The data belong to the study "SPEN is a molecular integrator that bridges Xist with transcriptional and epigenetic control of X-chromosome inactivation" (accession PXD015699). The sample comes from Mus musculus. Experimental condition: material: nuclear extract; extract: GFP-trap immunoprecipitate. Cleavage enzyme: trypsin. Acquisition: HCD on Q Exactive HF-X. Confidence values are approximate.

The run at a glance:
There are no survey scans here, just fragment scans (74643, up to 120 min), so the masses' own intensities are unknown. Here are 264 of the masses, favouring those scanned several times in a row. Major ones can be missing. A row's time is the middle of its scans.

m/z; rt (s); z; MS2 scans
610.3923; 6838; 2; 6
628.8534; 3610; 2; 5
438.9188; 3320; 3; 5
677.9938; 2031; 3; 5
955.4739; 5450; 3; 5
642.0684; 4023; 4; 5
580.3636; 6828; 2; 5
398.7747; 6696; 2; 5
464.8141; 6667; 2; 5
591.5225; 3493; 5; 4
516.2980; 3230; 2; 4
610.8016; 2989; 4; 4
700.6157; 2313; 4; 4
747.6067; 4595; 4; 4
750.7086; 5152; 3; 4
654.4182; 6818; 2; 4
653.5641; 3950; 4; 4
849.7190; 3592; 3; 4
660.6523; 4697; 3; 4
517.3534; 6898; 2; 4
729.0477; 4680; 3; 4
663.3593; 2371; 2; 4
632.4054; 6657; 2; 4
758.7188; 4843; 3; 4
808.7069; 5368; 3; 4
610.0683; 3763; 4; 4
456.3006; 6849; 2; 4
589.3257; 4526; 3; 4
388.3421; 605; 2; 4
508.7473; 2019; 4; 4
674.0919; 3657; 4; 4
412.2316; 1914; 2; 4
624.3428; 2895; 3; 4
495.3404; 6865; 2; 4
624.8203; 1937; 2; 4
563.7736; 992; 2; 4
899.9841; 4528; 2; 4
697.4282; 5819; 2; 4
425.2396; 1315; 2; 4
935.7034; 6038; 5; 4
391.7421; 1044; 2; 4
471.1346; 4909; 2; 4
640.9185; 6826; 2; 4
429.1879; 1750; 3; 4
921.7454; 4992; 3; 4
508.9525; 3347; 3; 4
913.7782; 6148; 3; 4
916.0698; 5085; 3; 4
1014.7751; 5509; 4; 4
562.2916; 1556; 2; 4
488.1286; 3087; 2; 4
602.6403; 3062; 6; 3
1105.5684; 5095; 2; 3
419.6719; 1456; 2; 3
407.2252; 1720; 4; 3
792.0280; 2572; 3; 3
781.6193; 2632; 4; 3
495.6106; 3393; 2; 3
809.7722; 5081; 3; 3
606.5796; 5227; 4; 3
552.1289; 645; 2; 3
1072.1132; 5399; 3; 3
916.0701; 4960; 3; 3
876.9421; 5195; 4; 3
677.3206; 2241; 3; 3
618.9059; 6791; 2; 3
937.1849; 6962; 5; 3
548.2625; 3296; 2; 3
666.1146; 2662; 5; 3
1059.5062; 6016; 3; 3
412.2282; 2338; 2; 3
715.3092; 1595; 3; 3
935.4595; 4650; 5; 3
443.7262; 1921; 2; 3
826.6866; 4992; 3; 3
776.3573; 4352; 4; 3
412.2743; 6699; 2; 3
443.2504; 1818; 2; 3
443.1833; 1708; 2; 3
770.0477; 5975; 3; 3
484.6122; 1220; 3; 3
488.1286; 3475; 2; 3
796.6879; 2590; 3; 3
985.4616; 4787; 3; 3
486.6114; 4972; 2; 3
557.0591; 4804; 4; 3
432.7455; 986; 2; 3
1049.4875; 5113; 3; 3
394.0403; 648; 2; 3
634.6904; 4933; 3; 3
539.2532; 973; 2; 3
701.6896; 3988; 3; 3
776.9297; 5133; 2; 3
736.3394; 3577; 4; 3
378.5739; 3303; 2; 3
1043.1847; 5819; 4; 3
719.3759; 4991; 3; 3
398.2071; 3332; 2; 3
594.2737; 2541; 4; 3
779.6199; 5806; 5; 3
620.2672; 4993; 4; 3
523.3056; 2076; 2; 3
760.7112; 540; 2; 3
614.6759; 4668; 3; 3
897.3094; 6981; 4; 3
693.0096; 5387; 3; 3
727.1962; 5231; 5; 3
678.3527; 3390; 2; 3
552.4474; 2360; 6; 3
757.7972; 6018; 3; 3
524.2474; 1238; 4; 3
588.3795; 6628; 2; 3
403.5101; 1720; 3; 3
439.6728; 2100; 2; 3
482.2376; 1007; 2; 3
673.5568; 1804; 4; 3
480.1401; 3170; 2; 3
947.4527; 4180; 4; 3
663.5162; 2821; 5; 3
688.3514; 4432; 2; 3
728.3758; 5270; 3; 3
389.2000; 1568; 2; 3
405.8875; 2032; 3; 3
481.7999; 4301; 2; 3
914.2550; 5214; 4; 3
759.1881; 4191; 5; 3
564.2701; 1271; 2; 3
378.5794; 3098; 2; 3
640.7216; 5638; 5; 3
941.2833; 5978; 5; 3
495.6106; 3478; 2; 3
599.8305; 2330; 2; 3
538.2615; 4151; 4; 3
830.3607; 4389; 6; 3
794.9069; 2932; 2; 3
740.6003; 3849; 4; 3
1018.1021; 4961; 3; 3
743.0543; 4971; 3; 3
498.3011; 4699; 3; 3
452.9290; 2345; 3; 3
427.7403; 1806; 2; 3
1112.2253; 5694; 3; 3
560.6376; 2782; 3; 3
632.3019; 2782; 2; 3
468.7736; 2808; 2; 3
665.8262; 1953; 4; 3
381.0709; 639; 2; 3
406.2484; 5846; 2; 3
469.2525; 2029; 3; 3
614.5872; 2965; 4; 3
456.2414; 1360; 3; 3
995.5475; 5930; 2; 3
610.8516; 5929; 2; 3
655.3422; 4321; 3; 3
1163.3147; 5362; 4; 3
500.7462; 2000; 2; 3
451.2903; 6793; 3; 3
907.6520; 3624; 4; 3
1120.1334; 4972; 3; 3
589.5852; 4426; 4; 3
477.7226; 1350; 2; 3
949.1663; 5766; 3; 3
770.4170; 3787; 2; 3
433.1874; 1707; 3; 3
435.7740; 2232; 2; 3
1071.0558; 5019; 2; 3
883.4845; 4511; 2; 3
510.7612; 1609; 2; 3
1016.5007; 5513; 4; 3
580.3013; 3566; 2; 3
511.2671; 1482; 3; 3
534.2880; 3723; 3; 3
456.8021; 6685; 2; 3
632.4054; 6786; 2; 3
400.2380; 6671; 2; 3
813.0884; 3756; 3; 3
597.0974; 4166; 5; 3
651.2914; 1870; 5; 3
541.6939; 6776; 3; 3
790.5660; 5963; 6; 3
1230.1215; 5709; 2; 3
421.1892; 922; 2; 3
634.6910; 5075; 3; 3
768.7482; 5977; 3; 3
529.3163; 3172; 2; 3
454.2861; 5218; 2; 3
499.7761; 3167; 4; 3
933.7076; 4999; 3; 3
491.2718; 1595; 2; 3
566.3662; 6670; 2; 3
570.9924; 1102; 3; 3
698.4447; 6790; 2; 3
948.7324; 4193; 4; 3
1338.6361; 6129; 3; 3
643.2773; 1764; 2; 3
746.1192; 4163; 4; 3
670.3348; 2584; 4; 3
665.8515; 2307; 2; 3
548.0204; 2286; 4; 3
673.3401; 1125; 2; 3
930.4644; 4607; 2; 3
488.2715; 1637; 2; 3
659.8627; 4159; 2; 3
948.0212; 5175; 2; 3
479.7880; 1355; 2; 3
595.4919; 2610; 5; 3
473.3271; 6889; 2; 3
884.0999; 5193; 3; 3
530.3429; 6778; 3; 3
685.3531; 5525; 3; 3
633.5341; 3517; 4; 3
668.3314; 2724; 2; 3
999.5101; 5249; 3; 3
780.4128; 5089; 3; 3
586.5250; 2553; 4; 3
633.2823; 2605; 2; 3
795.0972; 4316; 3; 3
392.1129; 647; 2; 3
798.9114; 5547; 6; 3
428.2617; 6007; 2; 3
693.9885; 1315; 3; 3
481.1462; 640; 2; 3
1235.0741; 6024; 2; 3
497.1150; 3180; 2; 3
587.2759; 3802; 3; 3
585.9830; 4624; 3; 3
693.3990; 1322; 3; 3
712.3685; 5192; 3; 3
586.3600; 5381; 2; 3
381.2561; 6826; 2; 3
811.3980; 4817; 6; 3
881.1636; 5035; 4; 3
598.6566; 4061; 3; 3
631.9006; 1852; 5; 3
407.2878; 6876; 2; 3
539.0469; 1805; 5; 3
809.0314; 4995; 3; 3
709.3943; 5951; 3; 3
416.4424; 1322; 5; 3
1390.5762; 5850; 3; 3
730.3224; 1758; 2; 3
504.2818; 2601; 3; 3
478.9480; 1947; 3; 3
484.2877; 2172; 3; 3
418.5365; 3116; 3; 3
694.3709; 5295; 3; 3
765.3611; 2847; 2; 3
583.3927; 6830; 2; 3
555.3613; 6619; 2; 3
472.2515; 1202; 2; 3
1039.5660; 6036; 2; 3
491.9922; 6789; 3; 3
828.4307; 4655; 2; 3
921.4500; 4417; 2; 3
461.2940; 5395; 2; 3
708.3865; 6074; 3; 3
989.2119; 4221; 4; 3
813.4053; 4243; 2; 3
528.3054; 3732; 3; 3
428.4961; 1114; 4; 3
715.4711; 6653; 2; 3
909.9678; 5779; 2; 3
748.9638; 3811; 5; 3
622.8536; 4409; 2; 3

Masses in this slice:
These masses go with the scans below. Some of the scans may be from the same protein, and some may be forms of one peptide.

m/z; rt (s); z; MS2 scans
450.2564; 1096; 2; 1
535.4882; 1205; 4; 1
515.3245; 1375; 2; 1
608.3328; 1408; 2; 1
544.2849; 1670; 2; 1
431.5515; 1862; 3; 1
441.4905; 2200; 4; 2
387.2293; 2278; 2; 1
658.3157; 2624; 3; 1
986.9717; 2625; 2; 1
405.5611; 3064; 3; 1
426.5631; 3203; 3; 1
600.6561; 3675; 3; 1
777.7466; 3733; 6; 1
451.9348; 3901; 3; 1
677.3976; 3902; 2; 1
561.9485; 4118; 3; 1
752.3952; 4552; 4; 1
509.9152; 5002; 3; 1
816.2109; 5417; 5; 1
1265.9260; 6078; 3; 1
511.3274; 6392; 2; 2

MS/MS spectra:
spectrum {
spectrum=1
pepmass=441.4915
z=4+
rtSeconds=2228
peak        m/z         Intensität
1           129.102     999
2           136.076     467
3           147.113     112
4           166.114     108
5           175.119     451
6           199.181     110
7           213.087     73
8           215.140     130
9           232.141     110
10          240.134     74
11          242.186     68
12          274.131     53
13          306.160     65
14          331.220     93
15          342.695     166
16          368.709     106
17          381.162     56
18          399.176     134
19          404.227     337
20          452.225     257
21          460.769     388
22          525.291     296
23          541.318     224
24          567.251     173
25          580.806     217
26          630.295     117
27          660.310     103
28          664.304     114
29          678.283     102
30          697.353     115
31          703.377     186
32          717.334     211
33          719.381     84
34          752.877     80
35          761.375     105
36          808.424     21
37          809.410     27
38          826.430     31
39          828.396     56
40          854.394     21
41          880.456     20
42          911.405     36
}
Identified fragments: 175.119 (y1 +R), 331.220 (y2 +R), 166.114 (y2++), 368.709 (y5++ +YLE), 404.227 (y6++ +A), 460.769 (y7++ +L), 525.291 (y8++ +E), 697.353 (y11++ +SEQ), 242.186 (b2 +IK), 719.381 (y5-NH3), 580.806 (y9-NH3++), 752.877 (y12-NH3++), 136.076 (Y immonium)
Sequence: IKQSEQELAYLERR
Confidence: 0.99
Another precursor seems to contribute: GPHPPSGLLGHGPQEMR/4 at m/z 442.47, with 306.160 (y2), 630.295 (b7), 660.310 (y5), 717.334 (y6), 854.394 (y7)

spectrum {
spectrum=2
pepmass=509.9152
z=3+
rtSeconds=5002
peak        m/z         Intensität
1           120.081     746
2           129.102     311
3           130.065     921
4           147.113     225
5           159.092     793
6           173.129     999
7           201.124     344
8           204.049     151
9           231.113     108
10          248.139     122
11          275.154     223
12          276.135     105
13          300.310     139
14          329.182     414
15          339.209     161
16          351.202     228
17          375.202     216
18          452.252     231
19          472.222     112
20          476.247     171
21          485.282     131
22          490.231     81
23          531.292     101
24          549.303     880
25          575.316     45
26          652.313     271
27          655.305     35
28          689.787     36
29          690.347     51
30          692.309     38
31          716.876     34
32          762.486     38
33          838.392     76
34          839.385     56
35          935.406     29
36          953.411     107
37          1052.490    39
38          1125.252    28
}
Identified fragments: 147.113 (y1 +K), 351.202 (y3 +GF), 452.252 (y4 +T), 549.303 (y5 +P), 275.154 (y5++), 652.313 (y6 +C), 838.392 (y7 +W), 953.411 (y8 +D), 1052.490 (y9 +V), 201.124 (b2 +SI), 329.182 (b3 +Q), 476.247 (b4 +F), 575.316 (b5 +V), 690.347 (b6 +D), 129.102 (y1-H2O), 531.292 (y5-H2O), 935.406 (y8-H2O), 655.305 (y11-H2O++), 173.129 (a2), 248.139 (int(QF-CO)), 276.135 (int(QF)), 375.202 (int(QFV)), 490.231 (int(QFVD)), 120.081 (F immonium), 159.092 (W immonium)
Sequence: SIQFVDWCPTGFK
Confidence: 0.99

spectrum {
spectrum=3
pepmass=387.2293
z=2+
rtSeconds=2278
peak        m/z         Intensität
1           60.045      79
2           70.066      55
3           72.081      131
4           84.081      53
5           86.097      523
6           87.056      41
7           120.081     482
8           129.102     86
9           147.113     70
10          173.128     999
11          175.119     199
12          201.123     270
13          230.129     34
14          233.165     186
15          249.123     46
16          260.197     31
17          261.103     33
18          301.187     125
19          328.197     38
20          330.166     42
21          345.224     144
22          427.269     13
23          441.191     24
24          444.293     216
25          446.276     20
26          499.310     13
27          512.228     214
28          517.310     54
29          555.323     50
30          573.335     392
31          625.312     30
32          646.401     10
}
Identified fragments: 175.119 (y1 +R), 345.224 (y3 +GI), 444.293 (y4 +V), 573.335 (y5 +E), 201.123 (b2 +SL), 330.166 (b3 +E), 328.197 (y3-NH3), 427.269 (y4-NH3), 555.323 (y5-H2O), 60.045 (a1), 173.128 (a2), 72.081 (V immonium), 86.097 (L/I immonium)
Sequence: SLEVGIR
Confidence: 0.95

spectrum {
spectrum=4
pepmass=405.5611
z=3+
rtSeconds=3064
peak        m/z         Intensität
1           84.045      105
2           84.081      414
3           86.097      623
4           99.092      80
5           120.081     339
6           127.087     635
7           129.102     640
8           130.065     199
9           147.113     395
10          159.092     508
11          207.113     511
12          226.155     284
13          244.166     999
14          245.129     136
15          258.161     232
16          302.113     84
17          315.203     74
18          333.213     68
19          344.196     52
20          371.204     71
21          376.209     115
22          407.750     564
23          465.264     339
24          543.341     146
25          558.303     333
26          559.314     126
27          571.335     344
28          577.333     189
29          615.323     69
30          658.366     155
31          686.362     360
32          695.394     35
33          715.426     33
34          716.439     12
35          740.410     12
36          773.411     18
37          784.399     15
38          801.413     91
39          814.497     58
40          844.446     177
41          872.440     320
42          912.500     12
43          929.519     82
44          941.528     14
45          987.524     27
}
Identified fragments: 147.113 (y1 +K), 244.166 (y2 +P), 315.203 (y3 +A), 715.426 (y6 +RPF), 814.497 (y7 +V), 407.750 (y7++), 929.519 (y8 +D), 465.264 (y8++), 558.303 (y9++ +W), 129.102 (y1-H2O), 226.155 (y2-H2O), 912.500 (y8-NH3), 258.161 (a2), 245.129 (int(PF)), 302.113 (int(WD)), 371.204 (int(DVR)), 84.081 (K-NH3 immonium), 120.081 (F immonium), 159.092 (W immonium)
Sequence: VWDVRPFAPK
Confidence: 0.99

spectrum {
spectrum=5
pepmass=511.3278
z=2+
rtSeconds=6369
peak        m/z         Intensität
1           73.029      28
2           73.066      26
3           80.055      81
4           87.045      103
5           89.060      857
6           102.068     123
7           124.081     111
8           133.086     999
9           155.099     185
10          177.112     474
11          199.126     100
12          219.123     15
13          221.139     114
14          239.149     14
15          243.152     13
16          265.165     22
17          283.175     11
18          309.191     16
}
Identified fragments: none
Sequence: unassigned

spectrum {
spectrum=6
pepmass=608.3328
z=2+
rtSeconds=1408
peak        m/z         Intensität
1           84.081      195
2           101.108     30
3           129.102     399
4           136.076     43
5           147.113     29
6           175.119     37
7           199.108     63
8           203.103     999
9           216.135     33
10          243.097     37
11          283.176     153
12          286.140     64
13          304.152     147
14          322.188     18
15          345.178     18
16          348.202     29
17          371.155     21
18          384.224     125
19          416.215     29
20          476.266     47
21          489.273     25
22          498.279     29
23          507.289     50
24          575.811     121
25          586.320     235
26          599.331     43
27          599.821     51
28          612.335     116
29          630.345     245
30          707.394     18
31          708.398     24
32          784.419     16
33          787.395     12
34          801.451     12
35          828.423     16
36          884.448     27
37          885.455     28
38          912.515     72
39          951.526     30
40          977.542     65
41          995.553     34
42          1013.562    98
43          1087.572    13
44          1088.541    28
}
Identified fragments: 203.103 (y2 +PS), 304.152 (y3 +T), 489.273 (y5 +GK), 586.320 (y6 +P), 1087.572 (y11), 216.135 (b2 +KS), 345.178 (b3 +E), 416.215 (b4 +A), 630.345 (b6 +TI), 784.419 (b8 +PG), 912.515 (b9 +K), 1013.562 (b10 +T), 507.289 (b10++), 286.140 (y3-H2O), 199.108 (b2-NH3), 612.335 (b6-H2O), 995.553 (b10-H2O), 498.279 (b10-H2O++), 101.108 (a1), 599.331 (p-H2O++), 599.821 (p-NH3++), 283.176 (int(PGK)), 384.224 (int(PGKT)), 84.081 (K-NH3 immonium)
Sequence: KSEATIPGKTPS
Confidence: 0.99

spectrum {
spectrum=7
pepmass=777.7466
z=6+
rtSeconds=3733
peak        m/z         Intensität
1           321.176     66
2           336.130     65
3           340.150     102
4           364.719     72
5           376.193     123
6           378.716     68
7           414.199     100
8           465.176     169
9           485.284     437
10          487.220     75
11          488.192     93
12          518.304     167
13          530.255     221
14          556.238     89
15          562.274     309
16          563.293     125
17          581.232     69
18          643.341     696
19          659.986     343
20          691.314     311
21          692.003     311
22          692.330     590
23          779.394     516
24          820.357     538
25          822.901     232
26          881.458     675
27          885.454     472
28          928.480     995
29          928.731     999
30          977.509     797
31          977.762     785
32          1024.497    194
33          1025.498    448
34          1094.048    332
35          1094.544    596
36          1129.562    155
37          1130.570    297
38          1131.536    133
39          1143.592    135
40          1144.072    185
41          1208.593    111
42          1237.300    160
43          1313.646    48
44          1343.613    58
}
Identified fragments: none
Sequence: unassigned

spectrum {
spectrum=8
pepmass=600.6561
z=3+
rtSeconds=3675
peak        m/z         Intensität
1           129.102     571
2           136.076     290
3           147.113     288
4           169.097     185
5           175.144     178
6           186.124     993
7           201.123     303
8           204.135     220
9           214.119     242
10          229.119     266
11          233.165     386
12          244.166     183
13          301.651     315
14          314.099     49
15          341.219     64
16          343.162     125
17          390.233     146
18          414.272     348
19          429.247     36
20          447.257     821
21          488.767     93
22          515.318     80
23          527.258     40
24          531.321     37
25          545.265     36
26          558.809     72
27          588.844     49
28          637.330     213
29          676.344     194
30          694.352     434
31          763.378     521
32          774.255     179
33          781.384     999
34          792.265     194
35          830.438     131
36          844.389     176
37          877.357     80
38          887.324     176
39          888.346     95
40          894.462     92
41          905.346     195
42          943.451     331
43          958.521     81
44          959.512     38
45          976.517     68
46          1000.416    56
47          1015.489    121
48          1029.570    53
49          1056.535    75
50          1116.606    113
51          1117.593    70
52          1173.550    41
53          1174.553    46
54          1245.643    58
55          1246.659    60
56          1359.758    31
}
Identified fragments: 147.113 (y1 +K), 204.135 (y2 +G), 414.272 (y4 +PL), 515.318 (y5 +T), 830.438 (y7 +EW), 958.521 (y8 +K), 1029.570 (y9 +A), 1116.606 (y10 +S), 558.809 (y10++), 1245.643 (y11 +E), 214.119 (b2 +NV), 343.162 (b3 +E), 129.102 (y1-H2O), 186.124 (a2)
Sequence: NVEVIESAKEWTPLGK
Confidence: 0.99

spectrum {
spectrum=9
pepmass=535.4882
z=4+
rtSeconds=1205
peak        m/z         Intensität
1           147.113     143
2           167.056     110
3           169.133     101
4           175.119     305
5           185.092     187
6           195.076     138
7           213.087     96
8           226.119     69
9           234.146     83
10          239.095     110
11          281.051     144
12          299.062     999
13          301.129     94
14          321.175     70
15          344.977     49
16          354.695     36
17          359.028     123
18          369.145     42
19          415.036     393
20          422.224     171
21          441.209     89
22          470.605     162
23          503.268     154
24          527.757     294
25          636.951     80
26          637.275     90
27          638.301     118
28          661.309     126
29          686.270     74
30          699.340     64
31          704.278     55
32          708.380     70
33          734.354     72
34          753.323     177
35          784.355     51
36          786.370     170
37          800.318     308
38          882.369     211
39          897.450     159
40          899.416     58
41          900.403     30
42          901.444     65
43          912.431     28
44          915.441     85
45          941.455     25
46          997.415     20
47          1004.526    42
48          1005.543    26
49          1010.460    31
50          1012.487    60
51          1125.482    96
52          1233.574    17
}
Identified fragments: 147.113 (y1 +K), 234.146 (y2 +S), 321.175 (y3 +S), 422.224 (y4 +T), 638.301 (y6 +TD), 753.323 (y7 +D), 882.369 (y8 +E), 1010.460 (y9 +K), 1125.482 (y10 +D), 661.309 (y12++ +PV), 441.209 (y12+++), 636.951 (y17+++), 704.278 (b6), 213.087 (b2-H2O), 686.270 (b6-H2O), 800.318 (b7-H2O), 997.415 (b9-NH3)
Sequence: ETDSDRNPVDKEDTDTSSK
Confidence: 0.99

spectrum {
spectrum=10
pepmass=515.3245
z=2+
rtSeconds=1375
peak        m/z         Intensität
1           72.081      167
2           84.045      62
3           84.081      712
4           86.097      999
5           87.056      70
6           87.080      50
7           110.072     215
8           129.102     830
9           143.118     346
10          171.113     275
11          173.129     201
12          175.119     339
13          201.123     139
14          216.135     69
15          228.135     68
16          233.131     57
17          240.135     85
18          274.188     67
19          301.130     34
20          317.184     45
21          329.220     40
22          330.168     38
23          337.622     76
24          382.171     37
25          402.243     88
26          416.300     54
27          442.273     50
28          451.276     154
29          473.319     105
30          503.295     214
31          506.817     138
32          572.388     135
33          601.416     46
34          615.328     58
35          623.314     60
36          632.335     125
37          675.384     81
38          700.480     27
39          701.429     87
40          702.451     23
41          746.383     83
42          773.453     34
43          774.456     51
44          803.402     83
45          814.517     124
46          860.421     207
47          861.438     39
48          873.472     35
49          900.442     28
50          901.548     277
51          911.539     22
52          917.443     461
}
Identified fragments: 416.300 (y3 +IRK), 473.319 (y4 +G), 572.388 (y5 +V), 701.429 (y6 +E), 814.517 (y7 +L), 901.548 (y8 +S), 451.276 (y8++), 216.135 (b2 +KS), 329.220 (b3 +L), 442.273 (b8++), 129.102 (y1-H2O), 506.817 (p-NH3++), 330.168 (int(SLE)), 72.081 (V immonium), 84.045 (E-H2O immonium), 84.081 (K-NH3 immonium), 86.097 (L/I immonium)
Sequence: KSLEVGIRK
Confidence: 0.99

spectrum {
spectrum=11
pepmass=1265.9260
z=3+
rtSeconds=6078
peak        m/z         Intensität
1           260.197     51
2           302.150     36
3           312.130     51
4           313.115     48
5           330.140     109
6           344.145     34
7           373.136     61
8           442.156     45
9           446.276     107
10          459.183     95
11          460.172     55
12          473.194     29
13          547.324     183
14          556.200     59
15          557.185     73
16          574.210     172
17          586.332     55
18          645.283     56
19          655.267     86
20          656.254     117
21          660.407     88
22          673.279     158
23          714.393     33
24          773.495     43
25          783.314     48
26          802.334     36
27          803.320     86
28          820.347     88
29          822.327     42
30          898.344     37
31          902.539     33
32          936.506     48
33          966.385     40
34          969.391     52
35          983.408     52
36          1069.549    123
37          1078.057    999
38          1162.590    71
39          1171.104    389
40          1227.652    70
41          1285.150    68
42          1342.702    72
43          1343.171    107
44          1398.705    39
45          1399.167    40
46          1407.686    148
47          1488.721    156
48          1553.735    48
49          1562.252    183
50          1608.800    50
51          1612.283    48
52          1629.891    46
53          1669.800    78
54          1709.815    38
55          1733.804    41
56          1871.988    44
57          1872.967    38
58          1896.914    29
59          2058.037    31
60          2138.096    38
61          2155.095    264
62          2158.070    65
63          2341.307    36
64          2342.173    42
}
Identified fragments: 260.197 (y2 +LK), 446.276 (y3 +W), 547.324 (y4 +T), 660.407 (y5 +I), 773.495 (y6 +I), 902.539 (y7 +E), 1871.988 (y16), 936.506 (y16++), 2058.037 (y18 +GE), 2155.095 (y19 +P), 1078.057 (y19++), 1171.104 (y20++ +W), 1285.150 (y22++ +DI), 1488.721 (y25++ +YED), 1562.252 (y26++ +F), 1733.804 (y29++ +EDV), 330.140 (b3 +NSQ), 459.183 (b4 +E), 574.210 (b5 +D), 673.279 (b6 +V), 820.347 (b7 +F), 983.408 (b8 +Y), 2138.096 (y19-NH3), 1069.549 (y19-NH3++), 1162.590 (y20-NH3++), 1553.735 (y26-NH3++), 312.130 (b3-H2O), 313.115 (b3-NH3), 442.156 (b4-NH3), 556.200 (b5-H2O), 557.185 (b5-NH3), 655.267 (b6-H2O), 656.254 (b6-NH3), 802.334 (b7-H2O), 803.320 (b7-NH3), 966.385 (b8-NH3), 302.150 (a3), 645.283 (a6), 344.145 (int(EDV)), 373.136 (int(QED))
Sequence: NSQEDVFYEDDIWPGENENGAEKVQEIITWLK
Confidence: 0.99

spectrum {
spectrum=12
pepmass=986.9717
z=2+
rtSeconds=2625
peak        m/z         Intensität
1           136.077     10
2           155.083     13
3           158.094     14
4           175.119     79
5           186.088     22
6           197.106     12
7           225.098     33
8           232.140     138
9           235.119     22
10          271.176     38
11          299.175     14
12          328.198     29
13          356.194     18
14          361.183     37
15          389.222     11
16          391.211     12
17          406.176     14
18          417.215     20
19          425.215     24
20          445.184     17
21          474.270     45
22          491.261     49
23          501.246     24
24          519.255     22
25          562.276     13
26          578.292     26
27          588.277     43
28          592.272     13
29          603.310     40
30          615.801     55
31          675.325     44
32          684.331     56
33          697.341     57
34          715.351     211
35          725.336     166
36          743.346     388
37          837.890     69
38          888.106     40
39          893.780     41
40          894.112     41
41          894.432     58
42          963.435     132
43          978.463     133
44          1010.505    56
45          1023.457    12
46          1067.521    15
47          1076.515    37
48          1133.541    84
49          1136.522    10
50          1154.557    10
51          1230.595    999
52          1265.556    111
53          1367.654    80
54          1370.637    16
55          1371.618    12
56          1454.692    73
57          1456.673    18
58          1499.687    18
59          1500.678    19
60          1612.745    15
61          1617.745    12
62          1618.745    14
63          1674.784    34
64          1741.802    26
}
Identified fragments: 175.119 (y1 +R), 232.140 (y2 +G), 361.183 (y3 +E), 474.270 (y4 +I), 603.310 (y5 +E), 963.435 (y9), 1076.515 (y10 +L), 1133.541 (y11 +G), 1230.595 (y12 +P), 615.801 (y12++), 1367.654 (y13 +H), 684.331 (y13++), 1454.692 (y14 +S), 1617.745 (y15 +Y), 1674.784 (y16 +G), 837.890 (y16++), 894.432 (y17++ +L), 186.088 (b3 +GAG), 299.175 (b4 +L), 356.194 (b5 +G), 519.255 (b6 +Y), 743.346 (b8 +SH), 1010.505 (b11 +PGL), 1067.521 (b12 +G), 1154.557 (b13 +S), 1370.637 (b15 +SE), 1499.687 (b16 +E), 1741.802 (b18 +IE), 675.325 (y13-H2O++), 501.246 (b6-H2O), 588.277 (b7-H2O), 725.336 (b8-H2O), 158.094 (a3), 271.176 (a4), 328.198 (a5), 491.261 (a6), 715.351 (a8), 978.463 (p-NH3++), 155.083 (int(PG)), 225.098 (int(SH)), 235.119 (int(HP)), 445.184 (int(GYSH)), 136.077 (Y immonium), 1500.678 (b16 isotope), 1618.745 (y15 isotope)
Sequence: GAGLGYSHPGLGSSEEIEGR
Confidence: 0.99

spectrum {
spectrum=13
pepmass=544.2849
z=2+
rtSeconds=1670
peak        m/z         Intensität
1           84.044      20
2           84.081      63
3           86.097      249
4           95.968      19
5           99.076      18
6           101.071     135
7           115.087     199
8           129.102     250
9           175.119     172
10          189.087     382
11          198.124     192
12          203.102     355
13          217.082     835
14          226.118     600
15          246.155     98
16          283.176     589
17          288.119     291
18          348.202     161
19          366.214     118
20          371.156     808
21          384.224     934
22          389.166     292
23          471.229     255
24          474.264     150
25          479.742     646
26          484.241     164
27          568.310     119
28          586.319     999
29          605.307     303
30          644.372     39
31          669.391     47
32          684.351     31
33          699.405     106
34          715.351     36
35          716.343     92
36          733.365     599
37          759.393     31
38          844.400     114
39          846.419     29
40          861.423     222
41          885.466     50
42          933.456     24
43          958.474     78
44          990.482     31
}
Compared with scan 6, this peptide measures about 128.10 Da lighter. Shared peaks include that scan's y2 and y6. Shifted by that mass: scan 6's b3 to 217.082 (b2 here), b4 to 288.119 (b3 here), b10 to 885.466 (b9 here).
Identified fragments: 203.102 (y2 +PS), 586.319 (y6), 699.405 (y7 +I), 217.082 (b2 +SE), 288.119 (b3 +A), 389.166 (b4 +T), 885.466 (b9), 568.310 (y6-H2O), 371.156 (b4-H2O), 484.241 (b5-H2O), 189.087 (a2), 283.176 (int(PGK)), 384.224 (int(PGKT)), 84.044 (E-H2O immonium), 84.081 (K-NH3 immonium), 86.097 (L/I immonium)
Sequence: SEATIPGKTPS
Confidence: 0.99

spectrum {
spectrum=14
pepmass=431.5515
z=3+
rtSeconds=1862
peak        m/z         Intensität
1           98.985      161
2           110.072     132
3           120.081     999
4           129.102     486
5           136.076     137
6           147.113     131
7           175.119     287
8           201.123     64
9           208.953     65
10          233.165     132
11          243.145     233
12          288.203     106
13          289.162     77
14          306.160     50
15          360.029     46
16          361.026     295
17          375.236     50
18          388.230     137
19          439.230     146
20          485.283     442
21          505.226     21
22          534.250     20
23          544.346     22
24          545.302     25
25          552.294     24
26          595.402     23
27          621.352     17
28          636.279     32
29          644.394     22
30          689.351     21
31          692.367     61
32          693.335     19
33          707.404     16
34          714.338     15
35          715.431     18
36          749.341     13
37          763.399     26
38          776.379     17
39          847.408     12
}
Identified fragments: none
Sequence: no reliable match

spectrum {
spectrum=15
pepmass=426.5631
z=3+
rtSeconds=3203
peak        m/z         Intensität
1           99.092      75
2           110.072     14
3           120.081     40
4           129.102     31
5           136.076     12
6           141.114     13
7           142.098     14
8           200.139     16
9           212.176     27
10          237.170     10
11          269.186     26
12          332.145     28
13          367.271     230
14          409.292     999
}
Identified fragments: 332.145 (y3 +PSE), 120.081 (F immonium)
Sequence: LAVNFSVSKPSE
Confidence: 0.60

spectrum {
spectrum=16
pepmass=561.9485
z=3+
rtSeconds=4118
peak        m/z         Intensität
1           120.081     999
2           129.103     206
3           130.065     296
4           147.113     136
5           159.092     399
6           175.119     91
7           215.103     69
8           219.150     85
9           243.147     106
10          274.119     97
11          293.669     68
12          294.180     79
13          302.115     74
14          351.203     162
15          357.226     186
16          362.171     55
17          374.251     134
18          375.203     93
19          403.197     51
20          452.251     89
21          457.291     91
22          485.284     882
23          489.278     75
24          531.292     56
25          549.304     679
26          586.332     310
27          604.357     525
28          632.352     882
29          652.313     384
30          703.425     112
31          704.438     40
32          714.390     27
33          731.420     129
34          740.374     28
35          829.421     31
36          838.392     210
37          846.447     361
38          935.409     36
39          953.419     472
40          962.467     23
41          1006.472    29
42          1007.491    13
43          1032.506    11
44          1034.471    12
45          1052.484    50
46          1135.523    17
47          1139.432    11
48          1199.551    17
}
Compared with scan 2, the neutral mass is about 156.10 Da heavier. Recurring here: that scan's y1, y3, y4, y5, y6, y7, y8 and y9. Moved by the same mass: scan 2's b2 to 357.226 (b3 here), b3 to 485.284 (b4 here), b4 to 632.352 (b5 here), b5 to 731.420 (b6 here), b6 to 846.447 (b7 here).
Identified fragments: 147.113 (y1 +K), 294.180 (y2 +F), 351.203 (y3 +G), 452.251 (y4 +T), 549.304 (y5 +P), 652.313 (y6 +C), 838.392 (y7 +W), 953.419 (y8 +D), 1052.484 (y9 +V), 1199.551 (y10 +F), 357.226 (b3 +RSI), 485.284 (b4 +Q), 243.147 (b4++), 632.352 (b5 +F), 731.420 (b6 +V), 846.447 (b7 +D), 129.103 (y1-H2O), 531.292 (y5-H2O), 935.409 (y8-H2O), 1034.471 (y9-H2O), 714.390 (b6-NH3), 829.421 (b7-NH3), 457.291 (a4), 604.357 (a5), 703.425 (a6), 215.103 (int(VD)), 274.119 (int(DW-CO)), 302.115 (int(DW)), 362.171 (int(FVD)), 375.203 (int(QFV)), 403.197 (int(PTGF)), 120.081 (F immonium), 159.092 (W immonium)
Sequence: RSIQFVDWCPTGFK
Confidence: 0.99

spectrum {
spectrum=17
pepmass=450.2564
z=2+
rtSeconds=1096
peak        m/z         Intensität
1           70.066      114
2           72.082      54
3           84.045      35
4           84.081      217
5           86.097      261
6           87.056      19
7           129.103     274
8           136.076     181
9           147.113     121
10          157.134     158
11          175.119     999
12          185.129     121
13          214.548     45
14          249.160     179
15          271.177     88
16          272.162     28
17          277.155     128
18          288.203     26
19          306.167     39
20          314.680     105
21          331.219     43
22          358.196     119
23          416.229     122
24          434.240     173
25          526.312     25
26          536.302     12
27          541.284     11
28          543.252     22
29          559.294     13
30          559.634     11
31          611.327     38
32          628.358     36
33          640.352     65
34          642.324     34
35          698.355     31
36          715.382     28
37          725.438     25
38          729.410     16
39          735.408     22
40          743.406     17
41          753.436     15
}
Identified fragments: 175.119 (y1 +R), 331.219 (y2 +R), 628.358 (y5 +PAE), 314.680 (y5++), 715.382 (y6 +S), 358.196 (y6++), 185.129 (b2 +AL), 272.162 (b3 +S), 611.327 (y5-NH3), 306.167 (y5-NH3++), 698.355 (y6-NH3), 157.134 (a2), 70.066 (P immonium), 84.045 (E-H2O immonium), 86.097 (L/I immonium)
Sequence: ALSPAERR
Confidence: 0.35

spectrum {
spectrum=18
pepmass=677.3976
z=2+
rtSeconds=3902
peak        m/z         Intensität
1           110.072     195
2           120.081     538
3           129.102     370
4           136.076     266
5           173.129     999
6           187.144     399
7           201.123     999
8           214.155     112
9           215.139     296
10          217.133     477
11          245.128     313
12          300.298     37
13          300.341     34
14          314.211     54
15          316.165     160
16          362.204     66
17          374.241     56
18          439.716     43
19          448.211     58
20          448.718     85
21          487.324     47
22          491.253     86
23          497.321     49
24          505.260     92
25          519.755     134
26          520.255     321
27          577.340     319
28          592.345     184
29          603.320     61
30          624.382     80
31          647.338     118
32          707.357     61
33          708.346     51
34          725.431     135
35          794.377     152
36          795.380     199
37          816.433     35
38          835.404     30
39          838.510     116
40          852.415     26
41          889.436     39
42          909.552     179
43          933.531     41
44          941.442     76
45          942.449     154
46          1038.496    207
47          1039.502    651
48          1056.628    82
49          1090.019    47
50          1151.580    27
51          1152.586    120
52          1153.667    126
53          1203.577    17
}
Identified fragments: 374.241 (y3 +NLK), 487.324 (y4 +L), 624.382 (y5 +H), 725.431 (y6 +T), 838.510 (y7 +L), 909.552 (y8 +A), 1056.628 (y9 +F), 1153.667 (y10 +P), 577.340 (y10++), 201.123 (b2 +SL), 129.102 (y1-H2O), 173.129 (a2), 187.144 (int(LT-CO)), 215.139 (int(LT)), 217.133 (int(PF-CO)), 245.128 (int(PF)), 316.165 (int(PFA)), 110.072 (H immonium), 120.081 (F immonium)
Sequence: SLPFALTHLNLK
Confidence: 0.99
Another precursor seems to contribute: TVLPFSQEFQR/2 at m/z 676.35, with 794.377 (y6), 941.442 (y7), 1038.496 (y8), 1151.580 (y9)

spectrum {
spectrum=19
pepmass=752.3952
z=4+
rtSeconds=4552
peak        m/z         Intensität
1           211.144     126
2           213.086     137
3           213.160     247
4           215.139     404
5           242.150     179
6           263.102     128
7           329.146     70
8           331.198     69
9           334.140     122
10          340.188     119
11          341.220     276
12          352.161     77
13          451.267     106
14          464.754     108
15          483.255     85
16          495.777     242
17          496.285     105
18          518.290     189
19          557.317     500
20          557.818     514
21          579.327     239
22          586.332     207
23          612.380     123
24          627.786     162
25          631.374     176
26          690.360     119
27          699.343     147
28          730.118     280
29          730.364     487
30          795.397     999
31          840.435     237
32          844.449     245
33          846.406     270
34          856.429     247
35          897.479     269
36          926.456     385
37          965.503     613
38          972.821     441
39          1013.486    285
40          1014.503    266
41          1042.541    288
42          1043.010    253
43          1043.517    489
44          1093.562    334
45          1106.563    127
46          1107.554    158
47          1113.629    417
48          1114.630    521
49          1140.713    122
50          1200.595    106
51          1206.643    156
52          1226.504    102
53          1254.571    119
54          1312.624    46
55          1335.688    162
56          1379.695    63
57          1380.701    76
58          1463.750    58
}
Identified fragments: 451.267 (y3 +YLR), 579.327 (y4 +Q), 795.397 (y6 +SE), 965.503 (y8 +GI), 483.255 (y8++), 1093.562 (y9 +Q), 1206.643 (y10 +I), 1335.688 (y11 +E), 213.160 (b2 +VI), 341.220 (b3 +Q), 690.360 (y5-H2O)
Sequence: VIQLTDKEQSNWTKEIQGISEQYLR
Confidence: 0.90

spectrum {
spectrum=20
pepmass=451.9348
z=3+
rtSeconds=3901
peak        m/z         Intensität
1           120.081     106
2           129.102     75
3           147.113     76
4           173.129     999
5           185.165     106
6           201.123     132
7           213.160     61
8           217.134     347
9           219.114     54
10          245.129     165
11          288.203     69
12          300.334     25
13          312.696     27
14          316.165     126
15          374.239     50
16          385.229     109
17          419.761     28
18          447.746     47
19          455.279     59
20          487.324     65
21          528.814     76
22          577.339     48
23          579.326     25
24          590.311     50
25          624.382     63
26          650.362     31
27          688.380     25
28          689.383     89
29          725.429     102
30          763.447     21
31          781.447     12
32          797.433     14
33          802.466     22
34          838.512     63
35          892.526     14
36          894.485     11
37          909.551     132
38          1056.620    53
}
Same neutral mass as scan 18, in a different charge state and at about the same time. Shared peaks include scan 18's y3, y4, y5, y6, y7, y8, y9 and y10++.
Identified fragments: 147.113 (y1 +K), 374.239 (y3 +NL), 487.324 (y4 +L), 624.382 (y5 +H), 312.696 (y5++), 725.429 (y6 +T), 838.512 (y7 +L), 419.761 (y7++), 909.551 (y8 +A), 455.279 (y8++), 1056.620 (y9 +F), 528.814 (y9++), 577.339 (y10++ +P), 385.229 (y10+++), 201.123 (b2 +SL), 129.102 (y1-H2O), 892.526 (y8-NH3), 173.129 (a2), 217.134 (int(PF-CO)), 219.114 (int(FA)), 245.129 (int(PF)), 316.165 (int(PFA)), 120.081 (F immonium)
Sequence: SLPFALTHLNLK
Confidence: 0.99

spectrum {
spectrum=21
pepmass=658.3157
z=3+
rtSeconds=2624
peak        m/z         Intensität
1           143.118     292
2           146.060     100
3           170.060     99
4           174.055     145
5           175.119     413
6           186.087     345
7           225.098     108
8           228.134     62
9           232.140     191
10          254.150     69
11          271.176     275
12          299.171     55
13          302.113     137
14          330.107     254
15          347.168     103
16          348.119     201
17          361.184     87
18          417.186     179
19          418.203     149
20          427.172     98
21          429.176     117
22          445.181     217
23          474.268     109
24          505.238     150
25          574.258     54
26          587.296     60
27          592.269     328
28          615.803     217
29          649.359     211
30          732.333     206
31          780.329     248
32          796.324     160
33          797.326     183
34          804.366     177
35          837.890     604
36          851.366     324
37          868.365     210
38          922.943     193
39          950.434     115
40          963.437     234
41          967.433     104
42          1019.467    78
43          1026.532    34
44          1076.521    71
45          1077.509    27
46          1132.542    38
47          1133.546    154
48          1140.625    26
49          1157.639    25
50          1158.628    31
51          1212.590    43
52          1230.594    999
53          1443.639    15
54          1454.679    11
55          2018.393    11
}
Same neutral mass as scan 12, in a different charge state and at about the same time. Recurring here: that scan's y4, y9, y10, y11, y12, y12++, y14 and y16++.
Identified fragments: 175.119 (y1 +R), 232.140 (y2 +G), 361.184 (y3 +E), 474.268 (y4 +I), 963.437 (y9), 1076.521 (y10 +L), 1133.546 (y11 +G), 1230.594 (y12 +P), 615.803 (y12++), 1454.679 (y14 +SH), 837.890 (y16++ +GY), 922.943 (y18++ +GL), 186.087 (b3 +GAG), 299.171 (b4 +L), 1212.590 (y12-H2O), 271.176 (a4), 225.098 (int(SH)), 228.134 (int(GLG)), 445.181 (int(GYSH))
Sequence: GAGLGYSHPGLGSSEEIEGR
Confidence: 0.99

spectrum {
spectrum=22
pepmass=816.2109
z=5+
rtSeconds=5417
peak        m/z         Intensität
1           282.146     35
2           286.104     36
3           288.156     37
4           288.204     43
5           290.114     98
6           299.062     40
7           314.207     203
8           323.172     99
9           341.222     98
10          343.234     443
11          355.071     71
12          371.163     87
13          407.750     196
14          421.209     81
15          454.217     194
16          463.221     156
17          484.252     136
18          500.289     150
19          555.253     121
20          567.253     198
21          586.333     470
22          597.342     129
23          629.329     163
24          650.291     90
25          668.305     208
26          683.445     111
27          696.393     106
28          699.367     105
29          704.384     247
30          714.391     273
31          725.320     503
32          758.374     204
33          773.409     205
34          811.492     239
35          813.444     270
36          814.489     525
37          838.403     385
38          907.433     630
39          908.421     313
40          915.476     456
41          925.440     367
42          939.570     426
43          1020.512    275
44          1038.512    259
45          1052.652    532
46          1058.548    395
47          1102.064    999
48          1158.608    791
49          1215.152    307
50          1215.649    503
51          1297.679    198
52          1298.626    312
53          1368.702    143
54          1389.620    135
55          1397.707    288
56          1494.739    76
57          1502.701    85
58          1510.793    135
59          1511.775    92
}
Identified fragments: 814.489 (y7), 407.750 (y7++), 1058.548 (y18++), 1102.064 (y19++ +S), 1158.608 (y20++ +L), 1215.152 (y21++ +L), 1368.702 (y24++ +GSY), 567.253 (b6), 668.305 (b7 +T), 725.320 (b8 +G), 838.403 (b9 +L), 925.440 (b10 +S), 463.221 (b10++), 1038.512 (b11 +L), 650.291 (b7-H2O), 907.433 (b10-H2O), 454.217 (b10-H2O++), 1020.512 (b11-H2O), 288.156 (int(SVT)), 421.209 (int(GSYL)), 1215.649 (y21++ isotope)
Sequence: GHADSVTGLSLSSEGSYLLSNAMDNTVRVWDVRPFAPK
Confidence: 0.90
Another precursor seems to contribute: TVIWEEGPSGELVIQQNLLVPK/3 at m/z 817.12, with 314.207 (b3), 343.234 (y3), 500.289 (b4), 629.329 (b5), 683.445 (y6), 758.374 (b6), 1052.652 (y9), 1298.626 (b12)

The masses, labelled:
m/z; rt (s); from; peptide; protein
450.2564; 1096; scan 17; ALSPAERR (only a guess); Scrib, if the peptide is right
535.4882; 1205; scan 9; ETDSDRNPVDKEDTDTSSK; Rbm6
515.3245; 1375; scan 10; KSLEVGIRK; D8Ertd738e
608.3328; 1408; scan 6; KSEATIPGKTPS; D8Ertd738e
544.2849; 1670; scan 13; SEATIPGKTPS; D8Ertd738e
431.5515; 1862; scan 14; unknown; -
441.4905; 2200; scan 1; IKQSEQELAYLERR; Rbm6
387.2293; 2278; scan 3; SLEVGIR; D8Ertd738e
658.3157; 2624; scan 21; GAGLGYSHPGLGSSEEIEGR; Rbm6
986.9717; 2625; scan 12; GAGLGYSHPGLGSSEEIEGR; Rbm6
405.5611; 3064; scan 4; VWDVRPFAPK; Snrnp40
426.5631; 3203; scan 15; LAVNFSVSKPSE (uncertain); Xrn1, if the peptide is right
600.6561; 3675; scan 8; NVEVIESAKEWTPLGK; Ap3b1
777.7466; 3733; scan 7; unknown; -
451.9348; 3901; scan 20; SLPFALTHLNLK; Scrib
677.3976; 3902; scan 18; SLPFALTHLNLK; Scrib
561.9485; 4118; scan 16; RSIQFVDWCPTGFK; Tuba1b (or a close relative)
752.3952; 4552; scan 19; VIQLTDKEQSNWTKEIQGISEQYLR; Xrn1
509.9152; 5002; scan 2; SIQFVDWCPTGFK; Tuba1b (or a close relative)
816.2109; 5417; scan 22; GHADSVTGLSLSSEGSYLLSNAMDNTVRVWDVRPFAPK; Snrnp40
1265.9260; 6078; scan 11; NSQEDVFYEDDIWPGENENGAEKVQEIITWLK; Xrn1
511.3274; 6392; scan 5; unknown; -

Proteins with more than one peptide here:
- Scans 1, 9, 12 and 21: 3 peptides of RNA binding motif protein 6 (Rbm6, S4R1W5). These scans cover residues 985-998, 1031-1049 and 1062-1081 of its 1118 residues.
- Scans 2 and 16: 2 peptides of Tubulin alpha-1B chain (Tuba1b, P05213). These scans cover residues 339-352 of its 451 residues. Each could also come from a close relative.
- Scans 3, 6, 10 and 13: 4 peptides of Leydig cell tumor 10 kDa protein homolog (D8Ertd738e, Q8R1F0). These scans cover residues 48-56 and 83-94 of its 94 residues.
- Scans 4 and 22: 2 peptides of U5 small nuclear ribonucleoprotein 40 kDa protein (Snrnp40, Q6PE01). These scans cover residues 234-271 of its 358 residues.
- Scans 11 and 19: 2 peptides of 5'-3' exoribonuclease 1 (Xrn1, P97789). These scans cover residues 759-783 and 1004-1035 of its 1719 residues. Scan 15 may belong here too.